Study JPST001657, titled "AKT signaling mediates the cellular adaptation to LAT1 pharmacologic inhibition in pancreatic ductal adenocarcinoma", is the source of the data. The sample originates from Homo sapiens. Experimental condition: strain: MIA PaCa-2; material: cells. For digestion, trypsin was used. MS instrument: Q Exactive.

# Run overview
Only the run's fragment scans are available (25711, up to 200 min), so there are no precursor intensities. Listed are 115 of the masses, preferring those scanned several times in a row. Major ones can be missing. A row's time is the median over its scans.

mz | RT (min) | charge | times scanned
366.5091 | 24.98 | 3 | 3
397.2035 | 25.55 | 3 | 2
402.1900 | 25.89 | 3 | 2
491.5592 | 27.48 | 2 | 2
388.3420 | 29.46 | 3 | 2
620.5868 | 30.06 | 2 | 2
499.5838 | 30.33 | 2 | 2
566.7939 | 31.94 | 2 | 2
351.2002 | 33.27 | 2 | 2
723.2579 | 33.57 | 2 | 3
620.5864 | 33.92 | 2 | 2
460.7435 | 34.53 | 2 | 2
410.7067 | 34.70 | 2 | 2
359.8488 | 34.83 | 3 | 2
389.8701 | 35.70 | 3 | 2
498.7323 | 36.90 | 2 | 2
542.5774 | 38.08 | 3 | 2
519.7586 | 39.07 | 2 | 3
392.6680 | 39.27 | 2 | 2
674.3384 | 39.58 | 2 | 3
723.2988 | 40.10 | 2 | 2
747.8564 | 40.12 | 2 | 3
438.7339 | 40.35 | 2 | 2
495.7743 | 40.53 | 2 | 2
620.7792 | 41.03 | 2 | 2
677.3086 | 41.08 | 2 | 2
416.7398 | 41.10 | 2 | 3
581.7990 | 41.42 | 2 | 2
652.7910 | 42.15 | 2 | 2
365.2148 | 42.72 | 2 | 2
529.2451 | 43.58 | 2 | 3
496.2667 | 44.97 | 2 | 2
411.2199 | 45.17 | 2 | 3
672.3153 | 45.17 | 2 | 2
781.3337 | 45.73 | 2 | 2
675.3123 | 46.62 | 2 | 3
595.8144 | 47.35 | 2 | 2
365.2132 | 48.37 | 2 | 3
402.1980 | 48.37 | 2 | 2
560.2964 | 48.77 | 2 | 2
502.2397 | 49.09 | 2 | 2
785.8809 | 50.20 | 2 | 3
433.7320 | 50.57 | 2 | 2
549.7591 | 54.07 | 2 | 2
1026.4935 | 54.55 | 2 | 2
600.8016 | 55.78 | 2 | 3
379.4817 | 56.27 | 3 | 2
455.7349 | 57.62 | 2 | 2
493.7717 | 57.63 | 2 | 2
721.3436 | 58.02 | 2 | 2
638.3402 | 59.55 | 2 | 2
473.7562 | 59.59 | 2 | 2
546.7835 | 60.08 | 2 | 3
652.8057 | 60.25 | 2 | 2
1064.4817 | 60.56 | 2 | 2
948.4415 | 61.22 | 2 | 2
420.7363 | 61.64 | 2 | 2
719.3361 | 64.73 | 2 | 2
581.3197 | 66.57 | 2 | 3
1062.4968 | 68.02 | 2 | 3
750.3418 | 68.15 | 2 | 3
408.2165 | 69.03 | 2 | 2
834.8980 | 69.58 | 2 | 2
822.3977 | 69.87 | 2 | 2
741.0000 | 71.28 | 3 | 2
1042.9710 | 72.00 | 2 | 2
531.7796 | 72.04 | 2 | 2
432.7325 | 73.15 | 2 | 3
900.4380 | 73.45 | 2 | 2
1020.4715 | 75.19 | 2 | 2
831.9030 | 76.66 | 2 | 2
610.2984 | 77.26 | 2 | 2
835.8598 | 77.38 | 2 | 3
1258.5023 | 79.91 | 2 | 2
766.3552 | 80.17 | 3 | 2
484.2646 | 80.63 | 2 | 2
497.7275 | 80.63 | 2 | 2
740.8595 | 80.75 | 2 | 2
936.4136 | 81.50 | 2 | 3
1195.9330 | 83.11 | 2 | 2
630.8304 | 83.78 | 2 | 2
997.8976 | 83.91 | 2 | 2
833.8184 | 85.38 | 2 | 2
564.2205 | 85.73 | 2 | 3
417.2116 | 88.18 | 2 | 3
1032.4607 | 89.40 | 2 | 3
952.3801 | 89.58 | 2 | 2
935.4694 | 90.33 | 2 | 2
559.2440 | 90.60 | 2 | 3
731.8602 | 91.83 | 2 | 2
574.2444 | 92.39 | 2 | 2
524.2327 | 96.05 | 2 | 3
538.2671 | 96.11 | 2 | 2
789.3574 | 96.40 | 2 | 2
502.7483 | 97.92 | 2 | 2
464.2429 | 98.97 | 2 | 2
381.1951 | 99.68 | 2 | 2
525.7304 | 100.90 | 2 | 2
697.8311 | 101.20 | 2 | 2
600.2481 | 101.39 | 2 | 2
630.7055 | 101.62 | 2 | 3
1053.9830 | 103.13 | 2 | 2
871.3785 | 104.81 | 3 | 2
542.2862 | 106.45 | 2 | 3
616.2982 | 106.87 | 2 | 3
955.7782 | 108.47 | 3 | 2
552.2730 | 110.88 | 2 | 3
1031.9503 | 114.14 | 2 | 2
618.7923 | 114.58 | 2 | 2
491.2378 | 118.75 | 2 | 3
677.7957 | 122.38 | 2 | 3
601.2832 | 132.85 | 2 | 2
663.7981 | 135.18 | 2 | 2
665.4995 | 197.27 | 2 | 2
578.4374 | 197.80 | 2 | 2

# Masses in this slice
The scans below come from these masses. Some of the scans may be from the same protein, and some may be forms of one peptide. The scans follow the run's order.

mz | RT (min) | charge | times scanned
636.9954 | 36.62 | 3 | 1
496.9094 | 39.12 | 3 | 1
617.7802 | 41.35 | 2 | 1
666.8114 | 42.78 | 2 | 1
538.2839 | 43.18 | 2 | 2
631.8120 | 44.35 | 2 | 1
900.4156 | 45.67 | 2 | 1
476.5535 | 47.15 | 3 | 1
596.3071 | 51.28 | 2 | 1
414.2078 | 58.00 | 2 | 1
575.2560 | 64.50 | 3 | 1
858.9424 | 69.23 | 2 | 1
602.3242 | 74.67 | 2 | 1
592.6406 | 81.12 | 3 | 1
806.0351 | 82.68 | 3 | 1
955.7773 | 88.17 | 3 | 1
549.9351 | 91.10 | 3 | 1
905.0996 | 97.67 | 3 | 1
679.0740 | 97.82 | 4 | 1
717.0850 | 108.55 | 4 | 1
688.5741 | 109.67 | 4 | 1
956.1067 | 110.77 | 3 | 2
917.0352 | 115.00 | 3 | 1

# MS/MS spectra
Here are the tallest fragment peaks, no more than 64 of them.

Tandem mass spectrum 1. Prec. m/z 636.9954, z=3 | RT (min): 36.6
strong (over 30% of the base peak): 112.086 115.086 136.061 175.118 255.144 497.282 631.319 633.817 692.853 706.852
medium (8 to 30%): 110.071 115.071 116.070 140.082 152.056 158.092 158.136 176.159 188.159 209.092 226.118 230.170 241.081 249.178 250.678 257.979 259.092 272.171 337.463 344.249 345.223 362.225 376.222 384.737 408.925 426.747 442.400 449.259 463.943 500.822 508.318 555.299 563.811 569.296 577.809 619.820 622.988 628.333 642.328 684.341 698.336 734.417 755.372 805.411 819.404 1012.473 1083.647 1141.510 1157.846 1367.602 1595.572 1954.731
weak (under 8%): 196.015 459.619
Assignments: [(175.118, "y1"), (272.171, "y2"), (497.282, "y4"), (755.372, "y6"), (1012.473, "y8"), (1141.510, "y9"), (1367.602, "y11"), (384.737, "b4++"), (449.259, "b5++"), (577.809, "b7++"), (642.328, "b8++"), (706.852, "b9++"), (819.404, "b11++"), (158.092, "y1-NH3"), (255.144, "y2-NH3"), (376.222, "b4-NH3++"), (569.296, "b7-NH3++"), (633.817, "b8-NH3++"), (698.336, "b9-NH3++"), (631.319, "parent-NH3+++"), (226.118, "int(PQ)"), (241.081, "int(EE-H2O)"), (259.092, "int(EE)"), (112.086, "Imm-R-NH3"), (230.170, "whole tag")]
Candidates:
* (tmt)-RRPEEQEEEPQPR - secure

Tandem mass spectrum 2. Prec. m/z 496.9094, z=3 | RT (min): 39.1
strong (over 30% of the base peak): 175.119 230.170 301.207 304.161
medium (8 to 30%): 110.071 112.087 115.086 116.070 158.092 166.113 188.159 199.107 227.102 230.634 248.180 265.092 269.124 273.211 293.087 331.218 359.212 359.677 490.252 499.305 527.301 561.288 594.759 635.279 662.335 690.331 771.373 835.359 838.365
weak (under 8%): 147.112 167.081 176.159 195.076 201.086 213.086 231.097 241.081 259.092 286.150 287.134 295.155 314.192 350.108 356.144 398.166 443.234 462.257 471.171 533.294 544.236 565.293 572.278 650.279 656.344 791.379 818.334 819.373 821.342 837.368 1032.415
Assignments: [(175.119, "y1"), (331.218, "y2"), (166.113, "y2++"), (230.634, "y3++"), (295.155, "y4++"), (359.677, "y5++"), (594.759, "y9++"), (301.207, "b1"), (527.301, "b3"), (656.344, "b4"), (771.373, "b5"), (158.092, "y1-NH3"), (314.192, "y2-NH3"), (443.234, "y3-NH3"), (572.278, "y4-NH3"), (286.150, "y4-H2O++"), (273.211, "a1"), (499.305, "a3"), (356.144, "int(PEE)"), (471.171, "int(PEED)"), (544.236, "int(EEER)"), (112.087, "Imm-R-NH3"), (230.170, "whole tag")]
Candidates:
* (tmt)-APEEDEEERR - secure

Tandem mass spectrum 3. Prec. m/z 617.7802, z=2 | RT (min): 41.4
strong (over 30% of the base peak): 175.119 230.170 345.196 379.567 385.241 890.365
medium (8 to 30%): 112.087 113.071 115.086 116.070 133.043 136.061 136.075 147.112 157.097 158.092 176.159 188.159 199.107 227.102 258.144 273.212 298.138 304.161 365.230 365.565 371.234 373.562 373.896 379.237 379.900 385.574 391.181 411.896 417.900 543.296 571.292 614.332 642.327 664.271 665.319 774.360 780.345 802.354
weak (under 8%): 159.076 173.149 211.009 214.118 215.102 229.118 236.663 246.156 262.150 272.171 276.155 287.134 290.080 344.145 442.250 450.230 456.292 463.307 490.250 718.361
Assignments: [(175.119, "y1"), (304.161, "y2"), (664.271, "y5"), (890.365, "y7"), (345.196, "b1"), (442.250, "b2"), (571.292, "b3"), (642.327, "b4"), (802.354, "b5"), (158.092, "y1-NH3"), (287.134, "y2-NH3"), (543.296, "a3"), (614.332, "a4"), (774.360, "a5"), (298.138, "int(PEA)"), (112.087, "Imm-R-NH3"), (133.043, "Imm-C(cam)"), (230.170, "whole tag")]
Candidates:
* (tmt)-DPEAC(cam)EER - secure

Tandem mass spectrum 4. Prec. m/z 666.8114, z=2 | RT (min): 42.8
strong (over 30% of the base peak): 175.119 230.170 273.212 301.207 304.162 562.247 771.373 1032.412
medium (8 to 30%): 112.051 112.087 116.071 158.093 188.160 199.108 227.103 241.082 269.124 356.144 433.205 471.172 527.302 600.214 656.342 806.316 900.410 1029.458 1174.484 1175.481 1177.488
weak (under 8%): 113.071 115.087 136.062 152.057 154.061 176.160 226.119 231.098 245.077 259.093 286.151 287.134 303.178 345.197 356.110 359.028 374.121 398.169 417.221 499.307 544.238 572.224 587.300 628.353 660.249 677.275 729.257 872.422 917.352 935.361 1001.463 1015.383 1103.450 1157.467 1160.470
Relative to scan 2, the neutral mass is about 156.10 Da lighter. Shared peaks include scan 2's b1, b3, b4, b5 and y1.
Assignments: [(175.119, "y1"), (304.162, "y2"), (433.205, "y3"), (562.247, "y4"), (677.275, "y5"), (806.316, "y6"), (935.361, "y7"), (1032.412, "y8"), (301.207, "b1"), (527.302, "b3"), (656.342, "b4"), (771.373, "b5"), (900.410, "b6"), (1029.458, "b7"), (158.093, "y1-NH3"), (286.151, "y2-H2O"), (287.134, "y2-NH3"), (544.238, "y4-H2O"), (660.249, "y5-NH3"), (917.352, "y7-H2O"), (1015.383, "y8-NH3"), (273.212, "a1"), (499.307, "a3"), (628.353, "a4"), (872.422, "a6"), (1001.463, "a7"), (199.108, "int(PE-CO)"), (227.103, "int(PE)"), (231.098, "int(EE-CO)"), (241.082, "int(EE-H2O)"), (245.077, "int(ED)"), (259.093, "int(EE)"), (356.110, "int(EED-H2O)"), (356.144, "int(PEE)"), (374.121, "int(EED)"), (471.172, "int(PEED)"), (600.214, "int(PEEDE)"), (729.257, "int(PEEDEE)"), (112.087, "Imm-R-NH3"), (230.170, "whole tag")]
Candidates:
* (tmt)-APEEDEEER - secure

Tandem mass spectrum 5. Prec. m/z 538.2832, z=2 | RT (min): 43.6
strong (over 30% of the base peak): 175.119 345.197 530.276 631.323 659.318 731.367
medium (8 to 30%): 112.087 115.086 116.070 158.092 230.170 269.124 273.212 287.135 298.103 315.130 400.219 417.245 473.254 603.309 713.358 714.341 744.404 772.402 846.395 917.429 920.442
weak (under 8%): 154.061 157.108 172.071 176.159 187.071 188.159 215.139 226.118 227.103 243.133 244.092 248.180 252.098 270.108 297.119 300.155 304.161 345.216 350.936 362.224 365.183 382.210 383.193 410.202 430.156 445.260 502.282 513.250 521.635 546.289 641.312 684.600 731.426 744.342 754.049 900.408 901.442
Assignments: [(175.119, "y1"), (304.161, "y2"), (417.245, "y3"), (546.289, "y4"), (603.309, "y5"), (731.367, "y6"), (345.197, "b1"), (473.254, "b2"), (530.276, "b3"), (659.318, "b4"), (772.402, "b5"), (901.442, "b6"), (157.108, "y1-H2O"), (158.092, "y1-NH3"), (287.135, "y2-NH3"), (400.219, "y3-NH3"), (713.358, "y6-H2O"), (714.341, "y6-NH3"), (513.250, "b3-NH3"), (641.312, "b4-H2O"), (445.260, "a2"), (502.282, "a3"), (631.323, "a4"), (744.404, "a5"), (187.071, "int(GE)"), (215.139, "int(EL-CO)"), (243.133, "int(EL)"), (297.119, "int(QGE-H2O)"), (300.155, "int(GEL)"), (315.130, "int(QGE)"), (112.087, "Imm-R-NH3"), (230.170, "whole tag")]
Candidates:
* (tmt)-DQGELER - secure

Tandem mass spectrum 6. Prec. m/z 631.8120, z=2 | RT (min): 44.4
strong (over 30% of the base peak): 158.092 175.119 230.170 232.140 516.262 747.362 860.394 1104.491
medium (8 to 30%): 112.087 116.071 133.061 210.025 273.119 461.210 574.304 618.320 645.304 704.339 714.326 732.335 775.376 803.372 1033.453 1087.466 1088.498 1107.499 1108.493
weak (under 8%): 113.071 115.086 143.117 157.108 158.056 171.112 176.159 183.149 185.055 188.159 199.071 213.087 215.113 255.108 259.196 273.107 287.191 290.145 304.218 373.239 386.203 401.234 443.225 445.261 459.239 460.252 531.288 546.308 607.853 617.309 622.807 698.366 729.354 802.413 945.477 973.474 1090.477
Assignments: [(175.119, "y1"), (290.145, "y2"), (460.252, "y4"), (531.288, "y5"), (618.320, "y6"), (747.362, "y7"), (287.191, "b1"), (401.234, "b2"), (516.262, "b3"), (645.304, "b4"), (732.335, "b5"), (803.372, "b6"), (860.394, "b7"), (973.474, "b8"), (1088.498, "b9"), (157.108, "y1-H2O"), (158.092, "y1-NH3"), (273.119, "y2-NH3"), (386.203, "y3-NH3"), (443.225, "y4-NH3"), (729.354, "y7-H2O"), (714.326, "b5-H2O"), (259.196, "a1"), (373.239, "a2"), (617.309, "a4"), (704.339, "a5"), (775.376, "a6"), (945.477, "a8"), (622.807, "parent-H2O++"), (143.117, "int(GL-CO)"), (171.112, "int(GL)"), (112.087, "Imm-R-NH3"), (230.170, "whole tag")]
Candidates:
* (tmt)-GNDESAGLDR - secure

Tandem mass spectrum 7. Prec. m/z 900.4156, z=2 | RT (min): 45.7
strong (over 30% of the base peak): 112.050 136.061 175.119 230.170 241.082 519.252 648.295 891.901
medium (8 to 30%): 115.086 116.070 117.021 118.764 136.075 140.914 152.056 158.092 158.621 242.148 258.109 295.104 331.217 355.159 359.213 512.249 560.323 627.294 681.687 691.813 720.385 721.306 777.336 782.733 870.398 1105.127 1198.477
Assignments: [(175.119, "y1"), (519.252, "y4"), (648.295, "y5"), (777.336, "y6"), (1198.477, "y9"), (721.306, "y11++"), (359.213, "b1"), (512.249, "b6++"), (158.092, "y1-NH3"), (331.217, "a1"), (891.901, "parent-NH3++"), (258.109, "int(EQ)"), (136.075, "Imm-Y"), (230.170, "whole tag")]
Candidates:
* (tmt)-ESRYEEEEEQSR - secure

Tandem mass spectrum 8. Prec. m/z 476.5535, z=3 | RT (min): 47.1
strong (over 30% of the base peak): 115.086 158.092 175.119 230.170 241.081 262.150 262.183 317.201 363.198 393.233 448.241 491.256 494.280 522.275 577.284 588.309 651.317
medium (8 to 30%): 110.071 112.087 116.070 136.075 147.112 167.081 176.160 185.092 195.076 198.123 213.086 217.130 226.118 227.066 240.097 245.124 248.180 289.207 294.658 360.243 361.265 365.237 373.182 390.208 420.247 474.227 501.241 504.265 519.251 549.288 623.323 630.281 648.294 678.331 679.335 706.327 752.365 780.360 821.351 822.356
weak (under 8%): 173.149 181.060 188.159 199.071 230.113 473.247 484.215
Relative to scan 7, this peptide measures about 372.18 Da lighter. Shared peaks include scan 7's y1, y4 and y5.
Assignments: [(175.119, "y1"), (262.150, "y2"), (390.208, "y3"), (519.251, "y4"), (648.294, "y5"), (393.233, "b1"), (522.275, "b2"), (651.317, "b3"), (780.360, "b4"), (158.092, "y1-NH3"), (245.124, "y2-NH3"), (373.182, "y3-NH3"), (501.241, "y4-H2O"), (630.281, "y5-H2O"), (504.265, "b2-H2O"), (365.237, "a1"), (494.280, "a2"), (623.323, "a3"), (752.365, "a4"), (112.087, "Imm-R-NH3"), (136.075, "Imm-Y"), (230.170, "whole tag")]
Candidates:
* (tmt)-YEEEEEQSR - secure

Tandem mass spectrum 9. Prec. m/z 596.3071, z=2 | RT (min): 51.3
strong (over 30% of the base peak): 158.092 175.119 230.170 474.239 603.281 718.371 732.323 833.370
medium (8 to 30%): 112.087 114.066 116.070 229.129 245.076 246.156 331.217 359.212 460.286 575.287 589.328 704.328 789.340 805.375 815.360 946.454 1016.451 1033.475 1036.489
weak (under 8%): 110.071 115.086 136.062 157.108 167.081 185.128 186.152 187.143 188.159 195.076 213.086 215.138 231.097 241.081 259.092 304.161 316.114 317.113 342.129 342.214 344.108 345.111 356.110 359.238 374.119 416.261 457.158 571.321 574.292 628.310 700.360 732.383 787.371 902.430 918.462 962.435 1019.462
Assignments: [(175.119, "y1"), (246.156, "y2"), (359.238, "y3"), (460.286, "y4"), (589.328, "y5"), (718.371, "y6"), (359.212, "b1"), (474.239, "b2"), (603.281, "b3"), (732.323, "b4"), (833.370, "b5"), (946.454, "b6"), (157.108, "y1-H2O"), (158.092, "y1-NH3"), (229.129, "y2-NH3"), (342.214, "y3-NH3"), (571.321, "y5-H2O"), (700.360, "y6-H2O"), (815.360, "b5-H2O"), (331.217, "a1"), (575.287, "a3"), (704.328, "a4"), (805.375, "a5"), (918.462, "a6"), (185.128, "int(LA)"), (187.143, "int(TL-CO)"), (213.086, "int(ET-H2O)"), (215.138, "int(TL)"), (231.097, "int(ET)"), (241.081, "int(EE-H2O)"), (245.076, "int(DE)"), (259.092, "int(EE)"), (356.110, "int(DEE-H2O)"), (374.119, "int(DEE)"), (112.087, "Imm-R-NH3"), (230.170, "whole tag")]
Candidates:
* (tmt)-EDEETLAR - secure

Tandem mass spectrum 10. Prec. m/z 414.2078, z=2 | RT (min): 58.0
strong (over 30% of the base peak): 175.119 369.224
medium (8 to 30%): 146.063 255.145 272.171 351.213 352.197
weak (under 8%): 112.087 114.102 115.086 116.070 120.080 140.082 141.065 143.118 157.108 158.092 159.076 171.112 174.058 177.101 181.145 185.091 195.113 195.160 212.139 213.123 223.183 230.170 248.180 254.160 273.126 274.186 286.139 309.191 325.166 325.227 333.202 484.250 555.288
Assignments: [(175.119, "y1"), (272.171, "y2"), (369.224, "y3"), (484.250, "y4"), (555.288, "y5"), (174.058, "b1"), (273.126, "b2"), (157.108, "y1-H2O"), (158.092, "y1-NH3"), (254.160, "y2-H2O"), (255.145, "y2-NH3"), (351.213, "y3-H2O"), (352.197, "y3-NH3"), (146.063, "a1"), (143.118, "int(VA-CO)"), (171.112, "int(VA)"), (195.113, "int(PP)"), (286.139, "int(VAD)"), (112.087, "Imm-R-NH3")]
Candidates:
* (ac)-MVADPPR - secure

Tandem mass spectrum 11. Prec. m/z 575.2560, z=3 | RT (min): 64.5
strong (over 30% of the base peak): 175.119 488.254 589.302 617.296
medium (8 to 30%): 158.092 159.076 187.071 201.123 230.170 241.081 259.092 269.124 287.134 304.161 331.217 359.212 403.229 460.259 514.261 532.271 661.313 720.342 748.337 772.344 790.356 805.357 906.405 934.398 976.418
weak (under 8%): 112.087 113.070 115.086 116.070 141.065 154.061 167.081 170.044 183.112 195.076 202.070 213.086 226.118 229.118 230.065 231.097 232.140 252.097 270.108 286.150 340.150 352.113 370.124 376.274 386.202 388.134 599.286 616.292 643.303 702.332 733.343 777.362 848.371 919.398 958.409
Assignments: [(175.119, "y1"), (304.161, "y2"), (403.229, "y3"), (532.271, "y4"), (661.313, "y5"), (790.356, "y6"), (919.398, "y7"), (976.418, "y8"), (359.212, "b1"), (488.254, "b2"), (617.296, "b3"), (748.337, "b4"), (805.357, "b5"), (934.398, "b6"), (158.092, "y1-NH3"), (286.150, "y2-H2O"), (287.134, "y2-NH3"), (386.202, "y3-NH3"), (514.261, "y4-H2O"), (643.303, "y5-H2O"), (772.344, "y6-H2O"), (958.409, "y8-H2O"), (599.286, "b3-H2O"), (331.217, "a1"), (460.259, "a2"), (589.302, "a3"), (720.342, "a4"), (777.362, "a5"), (906.405, "a6"), (159.076, "int(GE-CO)"), (187.071, "int(GE)"), (201.123, "int(EV-CO)"), (229.118, "int(EV)"), (231.097, "int(EE-CO)"), (241.081, "int(EE-H2O)"), (259.092, "int(EE)"), (370.124, "int(EEE-H2O)"), (388.134, "int(EEE)"), (112.087, "Imm-R-NH3"), (230.170, "whole tag")]
Candidates:
* (tmt)-EEEMGEEEEVER - secure

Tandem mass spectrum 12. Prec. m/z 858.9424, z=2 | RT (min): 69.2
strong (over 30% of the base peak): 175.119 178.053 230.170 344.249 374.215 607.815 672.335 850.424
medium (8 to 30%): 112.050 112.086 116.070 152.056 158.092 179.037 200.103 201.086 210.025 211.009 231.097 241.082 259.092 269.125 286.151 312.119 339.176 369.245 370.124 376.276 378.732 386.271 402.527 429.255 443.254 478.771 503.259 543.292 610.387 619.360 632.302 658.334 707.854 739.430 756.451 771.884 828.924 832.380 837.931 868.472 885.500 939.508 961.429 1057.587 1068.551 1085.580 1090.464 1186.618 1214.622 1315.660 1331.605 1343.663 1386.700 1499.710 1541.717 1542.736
Assignments: [(175.119, "y1"), (374.215, "y3"), (503.259, "y4"), (632.302, "y5"), (832.380, "y7"), (961.429, "y8"), (1090.464, "y9"), (1331.605, "y11"), (386.271, "b1"), (756.451, "b4"), (885.500, "b5"), (478.771, "b6++"), (1085.580, "b7"), (543.292, "b7++"), (1214.622, "b8"), (607.815, "b8++"), (1343.663, "b9"), (672.335, "b9++"), (707.854, "b10++"), (771.884, "b11++"), (158.092, "y1-NH3"), (286.151, "y2-NH3"), (610.387, "b3-NH3"), (739.430, "b4-NH3"), (868.472, "b5-NH3"), (939.508, "b6-NH3"), (1068.551, "b7-NH3"), (1057.587, "a7"), (850.424, "parent-NH3++"), (200.103, "int(AQ)"), (201.086, "int(EA)"), (231.097, "int(EE-CO)"), (241.082, "int(EE-H2O)"), (259.092, "int(EE)"), (112.086, "Imm-R-NH3"), (230.170, "whole tag")]
Candidates:
* (tmt)-RQLEEAEEEAQR - secure

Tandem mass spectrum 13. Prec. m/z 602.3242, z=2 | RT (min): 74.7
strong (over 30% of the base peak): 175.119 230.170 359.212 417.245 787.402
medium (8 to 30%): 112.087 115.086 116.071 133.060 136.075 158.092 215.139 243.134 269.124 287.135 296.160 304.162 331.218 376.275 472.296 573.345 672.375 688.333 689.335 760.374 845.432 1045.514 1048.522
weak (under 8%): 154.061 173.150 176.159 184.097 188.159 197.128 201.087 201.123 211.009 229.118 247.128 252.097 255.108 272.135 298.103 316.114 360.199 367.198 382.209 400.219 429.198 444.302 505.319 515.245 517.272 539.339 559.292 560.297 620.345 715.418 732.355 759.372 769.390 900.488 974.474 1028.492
Assignments: [(175.119, "y1"), (304.162, "y2"), (417.245, "y3"), (732.355, "y6"), (845.432, "y7"), (359.212, "b1"), (472.296, "b2"), (672.375, "b4"), (787.402, "b5"), (900.488, "b6"), (158.092, "y1-NH3"), (287.135, "y2-NH3"), (400.219, "y3-NH3"), (515.245, "y4-NH3"), (769.390, "b5-H2O"), (331.218, "a1"), (444.302, "a2"), (573.345, "a3"), (201.087, "int(EA)"), (201.123, "int(DL-CO)"), (215.139, "int(IE-CO)"), (229.118, "int(DL)"), (243.134, "int(IE)"), (298.103, "int(EAD-H2O)"), (316.114, "int(EAD)"), (429.198, "int(IEAD)"), (112.087, "Imm-R-NH3"), (230.170, "whole tag")]
Candidates:
* (tmt)-EIEADLER - secure

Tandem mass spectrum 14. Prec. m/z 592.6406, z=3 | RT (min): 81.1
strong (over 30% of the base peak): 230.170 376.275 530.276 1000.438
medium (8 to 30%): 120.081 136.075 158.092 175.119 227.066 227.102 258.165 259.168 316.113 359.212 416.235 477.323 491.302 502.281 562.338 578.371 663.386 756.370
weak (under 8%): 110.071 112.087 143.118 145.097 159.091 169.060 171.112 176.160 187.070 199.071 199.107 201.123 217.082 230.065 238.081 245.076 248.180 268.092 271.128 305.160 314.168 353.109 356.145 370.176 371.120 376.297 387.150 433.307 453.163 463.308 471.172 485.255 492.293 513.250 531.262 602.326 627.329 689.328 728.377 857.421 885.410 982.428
Assignments: [(376.275, "y1"), (491.302, "y2"), (562.338, "y3"), (663.386, "y4"), (359.212, "b1"), (416.235, "b2"), (530.276, "b3"), (627.329, "b4"), (756.370, "b5"), (885.410, "b6"), (1000.438, "b7"), (513.250, "b3-NH3"), (982.428, "b7-H2O"), (502.281, "a3"), (728.377, "a5"), (857.421, "a6"), (187.070, "int(AD)"), (199.107, "int(PE-CO)"), (217.082, "int(ED-CO)"), (227.066, "int(ED-H2O)"), (227.102, "int(PE)"), (245.076, "int(ED)"), (356.145, "int(PEE)"), (471.172, "int(PEED)"), (230.170, "whole tag")]
Candidates:
* (tmt)-EGNPEEDLTADK(tmt) - secure

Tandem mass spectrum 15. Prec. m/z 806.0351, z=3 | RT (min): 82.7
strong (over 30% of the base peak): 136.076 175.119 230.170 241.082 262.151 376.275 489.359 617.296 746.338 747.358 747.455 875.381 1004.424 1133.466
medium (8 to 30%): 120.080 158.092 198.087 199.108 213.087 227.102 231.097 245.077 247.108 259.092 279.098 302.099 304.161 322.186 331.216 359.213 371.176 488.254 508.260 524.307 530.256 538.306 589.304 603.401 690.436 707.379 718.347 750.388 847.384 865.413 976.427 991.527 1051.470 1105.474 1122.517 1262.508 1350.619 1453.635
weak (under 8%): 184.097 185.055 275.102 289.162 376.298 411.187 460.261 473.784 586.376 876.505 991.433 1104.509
Assignments: [(376.275, "y1"), (489.359, "y2"), (603.401, "y3"), (690.436, "y4"), (747.455, "y5"), (876.505, "y6"), (991.527, "y7"), (359.213, "b1"), (488.254, "b2"), (617.296, "b3"), (746.338, "b4"), (875.381, "b5"), (1004.424, "b6"), (1133.466, "b7"), (1262.508, "b8"), (586.376, "y3-NH3"), (331.216, "a1"), (460.261, "a2"), (589.304, "a3"), (718.347, "a4"), (847.384, "a5"), (976.427, "a6"), (1105.474, "a7"), (231.097, "int(EE-CO)"), (241.082, "int(EE-H2O)"), (245.077, "int(DE)"), (259.092, "int(EE)"), (279.098, "int(YD)"), (302.099, "int(DEG)"), (136.076, "Imm-Y"), (230.170, "whole tag")]
Candidates:
* (tmt)-EEEEEEEEYDEGSNLK(tmt) - secure

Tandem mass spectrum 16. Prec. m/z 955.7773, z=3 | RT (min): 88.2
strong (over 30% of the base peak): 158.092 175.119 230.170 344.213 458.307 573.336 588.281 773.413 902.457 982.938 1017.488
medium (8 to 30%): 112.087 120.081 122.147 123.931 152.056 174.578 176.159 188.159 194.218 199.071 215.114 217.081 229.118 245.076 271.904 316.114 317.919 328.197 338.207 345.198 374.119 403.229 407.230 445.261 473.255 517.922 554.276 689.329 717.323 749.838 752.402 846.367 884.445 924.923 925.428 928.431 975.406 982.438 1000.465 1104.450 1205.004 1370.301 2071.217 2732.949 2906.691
Assignments: [(175.119, "y1"), (458.307, "y4"), (573.336, "y5"), (773.413, "y7"), (902.457, "y8"), (1017.488, "y9"), (752.402, "y11++"), (344.213, "b1"), (473.255, "b2"), (588.281, "b3"), (717.323, "b4"), (846.367, "b5"), (975.406, "b6"), (1104.450, "b7"), (924.923, "b11++"), (982.438, "b12++"), (158.092, "y1-NH3"), (215.114, "y2-NH3"), (328.197, "y3-NH3"), (884.445, "y8-H2O"), (1000.465, "y9-NH3"), (445.261, "a2"), (689.329, "a4"), (217.081, "int(ED-CO)"), (229.118, "int(DL)"), (245.076, "int(ED)"), (316.114, "int(DEA)"), (374.119, "int(EDE)"), (112.087, "Imm-R-NH3"), (230.170, "whole tag"), (925.428, "b11++ iso1")]
Candidates:
* (tmt)-NEDEEEEEEEK(tmt)DEAEDLLGR - secure

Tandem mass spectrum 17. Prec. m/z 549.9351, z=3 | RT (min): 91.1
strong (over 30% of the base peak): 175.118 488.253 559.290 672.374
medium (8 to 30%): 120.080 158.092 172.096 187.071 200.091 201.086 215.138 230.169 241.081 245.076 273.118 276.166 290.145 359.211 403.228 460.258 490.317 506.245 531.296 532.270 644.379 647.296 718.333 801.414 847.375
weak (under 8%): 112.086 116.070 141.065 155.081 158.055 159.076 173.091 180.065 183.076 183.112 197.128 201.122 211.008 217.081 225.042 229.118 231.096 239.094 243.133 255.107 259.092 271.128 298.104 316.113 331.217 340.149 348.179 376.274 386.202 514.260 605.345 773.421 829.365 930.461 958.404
Assignments: [(175.118, "y1"), (290.145, "y2"), (403.228, "y3"), (532.270, "y4"), (647.296, "y5"), (718.333, "y6"), (847.375, "y7"), (359.211, "b1"), (488.253, "b2"), (559.290, "b3"), (672.374, "b4"), (801.414, "b5"), (930.461, "b6"), (158.092, "y1-NH3"), (273.118, "y2-NH3"), (386.202, "y3-NH3"), (514.260, "y4-H2O"), (829.365, "y7-H2O"), (958.404, "y8-H2O"), (331.217, "a1"), (460.258, "a2"), (531.296, "a3"), (644.379, "a4"), (773.421, "a5"), (159.076, "int(AD-CO)"), (173.091, "int(EA-CO)"), (183.076, "int(EA-H2O)"), (187.071, "int(AD)"), (201.086, "int(EA)"), (201.122, "int(LD-CO)"), (215.138, "int(LE-CO)"), (217.081, "int(DE-CO)"), (229.118, "int(LD)"), (231.096, "int(EE-CO)"), (241.081, "int(EE-H2O)"), (243.133, "int(LE)"), (245.076, "int(DE)"), (259.092, "int(EE)"), (298.104, "int(EAD-H2O)"), (316.113, "int(EAD)"), (112.086, "Imm-R-NH3"), (230.169, "whole tag")]
Candidates:
* (tmt)-EEALEEADELDR - secure

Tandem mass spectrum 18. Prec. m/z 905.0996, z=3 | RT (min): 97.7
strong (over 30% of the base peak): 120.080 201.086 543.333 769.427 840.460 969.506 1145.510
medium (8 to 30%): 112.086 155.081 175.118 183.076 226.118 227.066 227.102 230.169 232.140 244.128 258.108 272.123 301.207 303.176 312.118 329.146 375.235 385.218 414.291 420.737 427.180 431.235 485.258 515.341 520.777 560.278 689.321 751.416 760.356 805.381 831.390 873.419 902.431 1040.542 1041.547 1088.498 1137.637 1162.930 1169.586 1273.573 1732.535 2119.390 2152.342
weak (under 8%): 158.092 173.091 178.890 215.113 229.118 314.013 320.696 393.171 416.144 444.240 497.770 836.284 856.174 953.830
Assignments: [(175.118, "y1"), (232.140, "y2"), (303.176, "y3"), (431.235, "y5"), (560.278, "y6"), (689.321, "y7"), (760.356, "y8"), (831.390, "y9"), (902.431, "y10"), (1088.498, "y12"), (1145.510, "y13"), (1273.573, "y15"), (301.207, "b1"), (414.291, "b2"), (543.333, "b3"), (769.427, "b5"), (840.460, "b6"), (969.506, "b7"), (1040.542, "b8"), (1169.586, "b9"), (158.092, "y1-NH3"), (215.113, "y2-NH3"), (751.416, "b5-H2O"), (515.341, "a3"), (173.091, "int(EA-CO)"), (183.076, "int(EA-H2O)"), (201.086, "int(EA)"), (227.102, "int(EP)"), (258.108, "int(EAG)"), (272.123, "int(AEA)"), (329.146, "int(AEAG)"), (427.180, "int(EPEA)"), (112.086, "Imm-R-NH3"), (230.169, "whole tag"), (1041.547, "b8 iso1")]
Candidates:
* (tmt)-ALEPEAEAEAEAGAGGEAAAEEGAAGR - secure

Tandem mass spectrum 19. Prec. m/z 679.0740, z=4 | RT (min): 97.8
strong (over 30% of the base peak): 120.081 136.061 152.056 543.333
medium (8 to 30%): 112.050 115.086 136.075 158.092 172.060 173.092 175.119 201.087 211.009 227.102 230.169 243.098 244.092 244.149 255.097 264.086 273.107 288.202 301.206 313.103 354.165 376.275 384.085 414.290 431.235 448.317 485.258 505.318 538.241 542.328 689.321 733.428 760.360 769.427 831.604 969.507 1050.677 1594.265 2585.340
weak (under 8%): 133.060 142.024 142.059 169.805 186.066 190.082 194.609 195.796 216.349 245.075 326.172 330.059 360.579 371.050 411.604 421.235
Same neutral mass as scan 18, at another charge and at about the same time. Shared peaks include that scan's b2, b3, b5, b7, y1, y5, y7 and y8.
Assignments: [(175.119, "y1"), (431.235, "y5"), (689.321, "y7"), (760.360, "y8"), (301.206, "b1"), (414.290, "b2"), (543.333, "b3"), (769.427, "b5"), (969.507, "b7"), (158.092, "y1-NH3"), (230.169, "whole tag")]
Candidates:
* (tmt)-ALEPEAEAEAEAGAGGEAAAEEGAAGR - probable

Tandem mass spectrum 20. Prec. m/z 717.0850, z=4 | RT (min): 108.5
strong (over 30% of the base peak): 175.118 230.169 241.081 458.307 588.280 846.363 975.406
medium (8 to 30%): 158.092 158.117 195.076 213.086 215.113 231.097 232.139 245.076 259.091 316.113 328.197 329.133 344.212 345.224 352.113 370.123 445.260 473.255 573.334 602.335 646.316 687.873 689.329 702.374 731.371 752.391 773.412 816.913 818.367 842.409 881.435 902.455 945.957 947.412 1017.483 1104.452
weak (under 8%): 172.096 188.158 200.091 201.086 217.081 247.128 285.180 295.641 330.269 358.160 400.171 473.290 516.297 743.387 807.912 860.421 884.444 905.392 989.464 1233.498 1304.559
Same neutral mass as scan 16, at another charge, but 20 min later. Shared peaks include scan 16's b7, y1, y4, y5, y7, y8, y9 and y11++.
Assignments: [(175.118, "y1"), (232.139, "y2"), (345.224, "y3"), (458.307, "y4"), (573.334, "y5"), (702.374, "y6"), (773.412, "y7"), (902.455, "y8"), (1017.483, "y9"), (687.873, "y10++"), (752.391, "y11++"), (816.913, "y12++"), (881.435, "y13++"), (945.957, "y14++"), (344.212, "b1"), (473.255, "b2"), (588.280, "b3"), (846.363, "b5"), (975.406, "b6"), (1104.452, "b7"), (1233.498, "b8"), (158.092, "y1-NH3"), (215.113, "y2-NH3"), (328.197, "y3-NH3"), (884.444, "y8-H2O"), (743.387, "y11-H2O++"), (807.912, "y12-H2O++"), (445.260, "a2"), (818.367, "a5"), (947.412, "a6"), (201.086, "int(EA)"), (217.081, "int(ED-CO)"), (231.097, "int(EE-CO)"), (241.081, "int(EE-H2O)"), (245.076, "int(ED)"), (259.091, "int(EE)"), (316.113, "int(DEA)"), (358.160, "int(EDL)"), (473.290, "int(K(tmt)D)"), (602.335, "int(EK(tmt)D)"), (731.371, "int(EEK(tmt)D)"), (230.169, "whole tag")]
Candidates:
* (tmt)-NEDEEEEEEEK(tmt)DEAEDLLGR - secure

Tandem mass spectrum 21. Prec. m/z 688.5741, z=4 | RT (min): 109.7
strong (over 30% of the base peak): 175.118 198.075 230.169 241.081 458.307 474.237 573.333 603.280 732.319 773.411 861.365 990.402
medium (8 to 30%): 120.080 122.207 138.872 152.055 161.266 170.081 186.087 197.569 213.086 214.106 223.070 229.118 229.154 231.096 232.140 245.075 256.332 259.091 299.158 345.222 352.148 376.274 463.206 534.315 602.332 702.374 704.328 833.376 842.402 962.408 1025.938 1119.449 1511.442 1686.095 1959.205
Relative to scan 16, this peptide measures about 114.04 Da lighter. The peaks in common include that scan's y1, y4, y5 and y7. Shifted by that mass: that scan's b3 to 474.237 (b2 here), b4 to 603.280 (b3 here), b5 to 732.319 (b4 here), b6 to 861.365 (b5 here), b7 to 990.402 (b6 here).
Assignments: [(175.118, "y1"), (232.140, "y2"), (345.222, "y3"), (458.307, "y4"), (573.333, "y5"), (702.374, "y6"), (773.411, "y7"), (474.237, "b2"), (603.280, "b3"), (732.319, "b4"), (861.365, "b5"), (990.402, "b6"), (1119.449, "b7"), (704.328, "a4"), (962.408, "a6"), (229.118, "int(DL)"), (231.096, "int(EE-CO)"), (241.081, "int(EE-H2O)"), (245.075, "int(DE)"), (259.091, "int(EE)"), (602.332, "int(EK(tmt)D)"), (230.169, "whole tag")]
Candidates:
* (tmt)-EDEEEEEEEK(tmt)DEAEDLLGR - secure

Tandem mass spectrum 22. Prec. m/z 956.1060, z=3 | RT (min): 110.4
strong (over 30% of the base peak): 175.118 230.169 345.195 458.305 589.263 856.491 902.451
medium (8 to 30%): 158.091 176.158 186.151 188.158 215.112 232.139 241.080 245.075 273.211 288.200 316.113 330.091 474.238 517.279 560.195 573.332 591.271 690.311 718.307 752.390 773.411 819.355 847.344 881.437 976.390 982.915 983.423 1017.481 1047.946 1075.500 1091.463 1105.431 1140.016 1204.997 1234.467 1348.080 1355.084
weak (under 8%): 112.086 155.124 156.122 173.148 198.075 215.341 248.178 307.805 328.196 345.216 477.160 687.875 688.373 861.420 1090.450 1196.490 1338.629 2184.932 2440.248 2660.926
Compared with scan 20, the neutral mass is about 0.99 Da heavier. Recurring here: that scan's y4, y5, y7, y8, y9, y10++, y11++ and y13++. Moved by the same mass: that scan's b1 to 345.195, b2 to 474.238, b3 to 589.263, b5 to 847.344, b6 to 976.390.
Assignments: [(175.118, "y1"), (232.139, "y2"), (458.305, "y4"), (573.332, "y5"), (773.411, "y7"), (902.451, "y8"), (1017.481, "y9"), (687.875, "y10++"), (752.390, "y11++"), (881.437, "y13++"), (345.195, "b1"), (474.238, "b2"), (589.263, "b3"), (718.307, "b4"), (847.344, "b5"), (976.390, "b6"), (1105.431, "b7"), (1234.467, "b8"), (982.915, "b12++"), (1204.997, "b16++"), (158.091, "y1-NH3"), (215.112, "y2-NH3"), (328.196, "y3-NH3"), (1196.490, "b16-NH3++"), (690.311, "a4"), (819.355, "a5"), (245.075, "int(ED)"), (316.113, "int(DEA)"), (112.086, "Imm-R-NH3"), (230.169, "whole tag"), (688.373, "y10++ iso1"), (983.423, "b12++ iso1")]
Candidates:
* (tmt)-N(deam)EDEEEEEEEK(tmt)DEAEDLLGR - secure

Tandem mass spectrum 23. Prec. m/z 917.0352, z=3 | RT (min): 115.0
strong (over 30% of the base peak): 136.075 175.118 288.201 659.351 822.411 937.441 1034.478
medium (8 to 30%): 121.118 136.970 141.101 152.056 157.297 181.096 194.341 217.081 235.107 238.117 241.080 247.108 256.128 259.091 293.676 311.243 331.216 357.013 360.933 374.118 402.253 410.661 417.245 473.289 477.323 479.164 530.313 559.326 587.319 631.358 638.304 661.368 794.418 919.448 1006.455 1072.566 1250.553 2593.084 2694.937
Assignments: [(175.118, "y1"), (288.201, "y2"), (417.245, "y3"), (661.368, "y5"), (919.448, "y7"), (1034.478, "y8"), (1250.553, "y10"), (331.216, "b1"), (402.253, "b2"), (473.289, "b3"), (530.313, "b4"), (659.351, "b5"), (822.411, "b6"), (937.441, "b7"), (1006.455, "b8-H3PO4"), (631.358, "a5"), (794.418, "a6"), (217.081, "int(ES)"), (241.080, "int(EE-H2O)"), (259.091, "int(EE)"), (374.118, "int(EDE)"), (136.075, "Imm-Y")]
Candidates:
* (tmt)-TAAGEYDS(ph)VS(ph)ESEDEEMLEIR - probable

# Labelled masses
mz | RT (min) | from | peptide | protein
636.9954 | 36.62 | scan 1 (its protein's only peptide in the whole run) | (tmt)-RRPEEQEEEPQPR | CTDP1 (rests on one peptide)
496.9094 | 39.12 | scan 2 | (tmt)-APEEDEEERR | SPG7
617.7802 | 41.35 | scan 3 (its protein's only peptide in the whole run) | (tmt)-DPEAC(cam)EER | CEP192 (rests on one peptide)
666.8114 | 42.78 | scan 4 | (tmt)-APEEDEEER | SPG7
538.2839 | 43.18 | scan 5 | (tmt)-DQGELER | MYH9
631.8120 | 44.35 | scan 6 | (tmt)-GNDESAGLDR | USP36
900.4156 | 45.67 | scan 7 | (tmt)-ESRYEEEEEQSR | SUPT16H
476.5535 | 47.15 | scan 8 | (tmt)-YEEEEEQSR | SUPT16H
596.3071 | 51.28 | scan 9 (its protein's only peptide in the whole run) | (tmt)-EDEETLAR | CWF19L1 (rests on one peptide)
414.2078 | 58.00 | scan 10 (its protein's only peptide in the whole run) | (ac)-MVADPPR | SLC1A5 (rests on one peptide)
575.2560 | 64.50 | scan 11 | (tmt)-EEEMGEEEEVER | CHD4
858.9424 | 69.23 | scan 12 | (tmt)-RQLEEAEEEAQR | MYH9
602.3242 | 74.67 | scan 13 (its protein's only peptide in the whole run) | (tmt)-EIEADLER | SPC24 (rests on one peptide)
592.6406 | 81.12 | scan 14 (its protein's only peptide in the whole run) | (tmt)-EGNPEEDLTADK(tmt) | CAPG (rests on one peptide)
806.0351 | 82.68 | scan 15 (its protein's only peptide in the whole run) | (tmt)-EEEEEEEEYDEGSNLK(tmt) | MLEC (rests on one peptide)
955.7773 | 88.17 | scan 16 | (tmt)-NEDEEEEEEEK(tmt)DEAEDLLGR | SUPT16H
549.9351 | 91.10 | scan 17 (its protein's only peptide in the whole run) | (tmt)-EEALEEADELDR | NOL12 (rests on one peptide)
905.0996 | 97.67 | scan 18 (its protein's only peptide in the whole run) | (tmt)-ALEPEAEAEAEAGAGGEAAAEEGAAGR | ZNF653 (rests on one peptide)
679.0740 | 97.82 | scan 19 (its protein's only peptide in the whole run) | (tmt)-ALEPEAEAEAEAGAGGEAAAEEGAAGR | ZNF653 (rests on one peptide)
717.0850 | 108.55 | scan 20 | (tmt)-NEDEEEEEEEK(tmt)DEAEDLLGR | SUPT16H
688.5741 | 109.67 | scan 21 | (tmt)-EDEEEEEEEK(tmt)DEAEDLLGR | SUPT16H
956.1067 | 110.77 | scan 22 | (tmt)-N(deam)EDEEEEEEEK(tmt)DEAEDLLGR | SUPT16H
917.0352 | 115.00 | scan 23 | (tmt)-TAAGEYDS(ph)VS(ph)ESEDEEMLEIR | GTPBP4

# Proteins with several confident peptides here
- Scans 2 and 4: 2 peptides of Mitochondrial inner membrane m-AAA protease component paraplegin (SPG7, Q9UQ90). These scans cover residues 120-129 of its 795 residues.
- Scans 5 and 12: 2 peptides of Myosin-9 (MYH9, P35579). These scans cover residues 203-209 and 1877-1888 of its 1960 residues.
- Scans 7, 8, 16, 20, 21 and 22: 4 peptides of FACT complex subunit SPT16 (SUPT16H, Q9Y5B9). These scans cover residues 434-453 and 1003-1014 of its 1047 residues.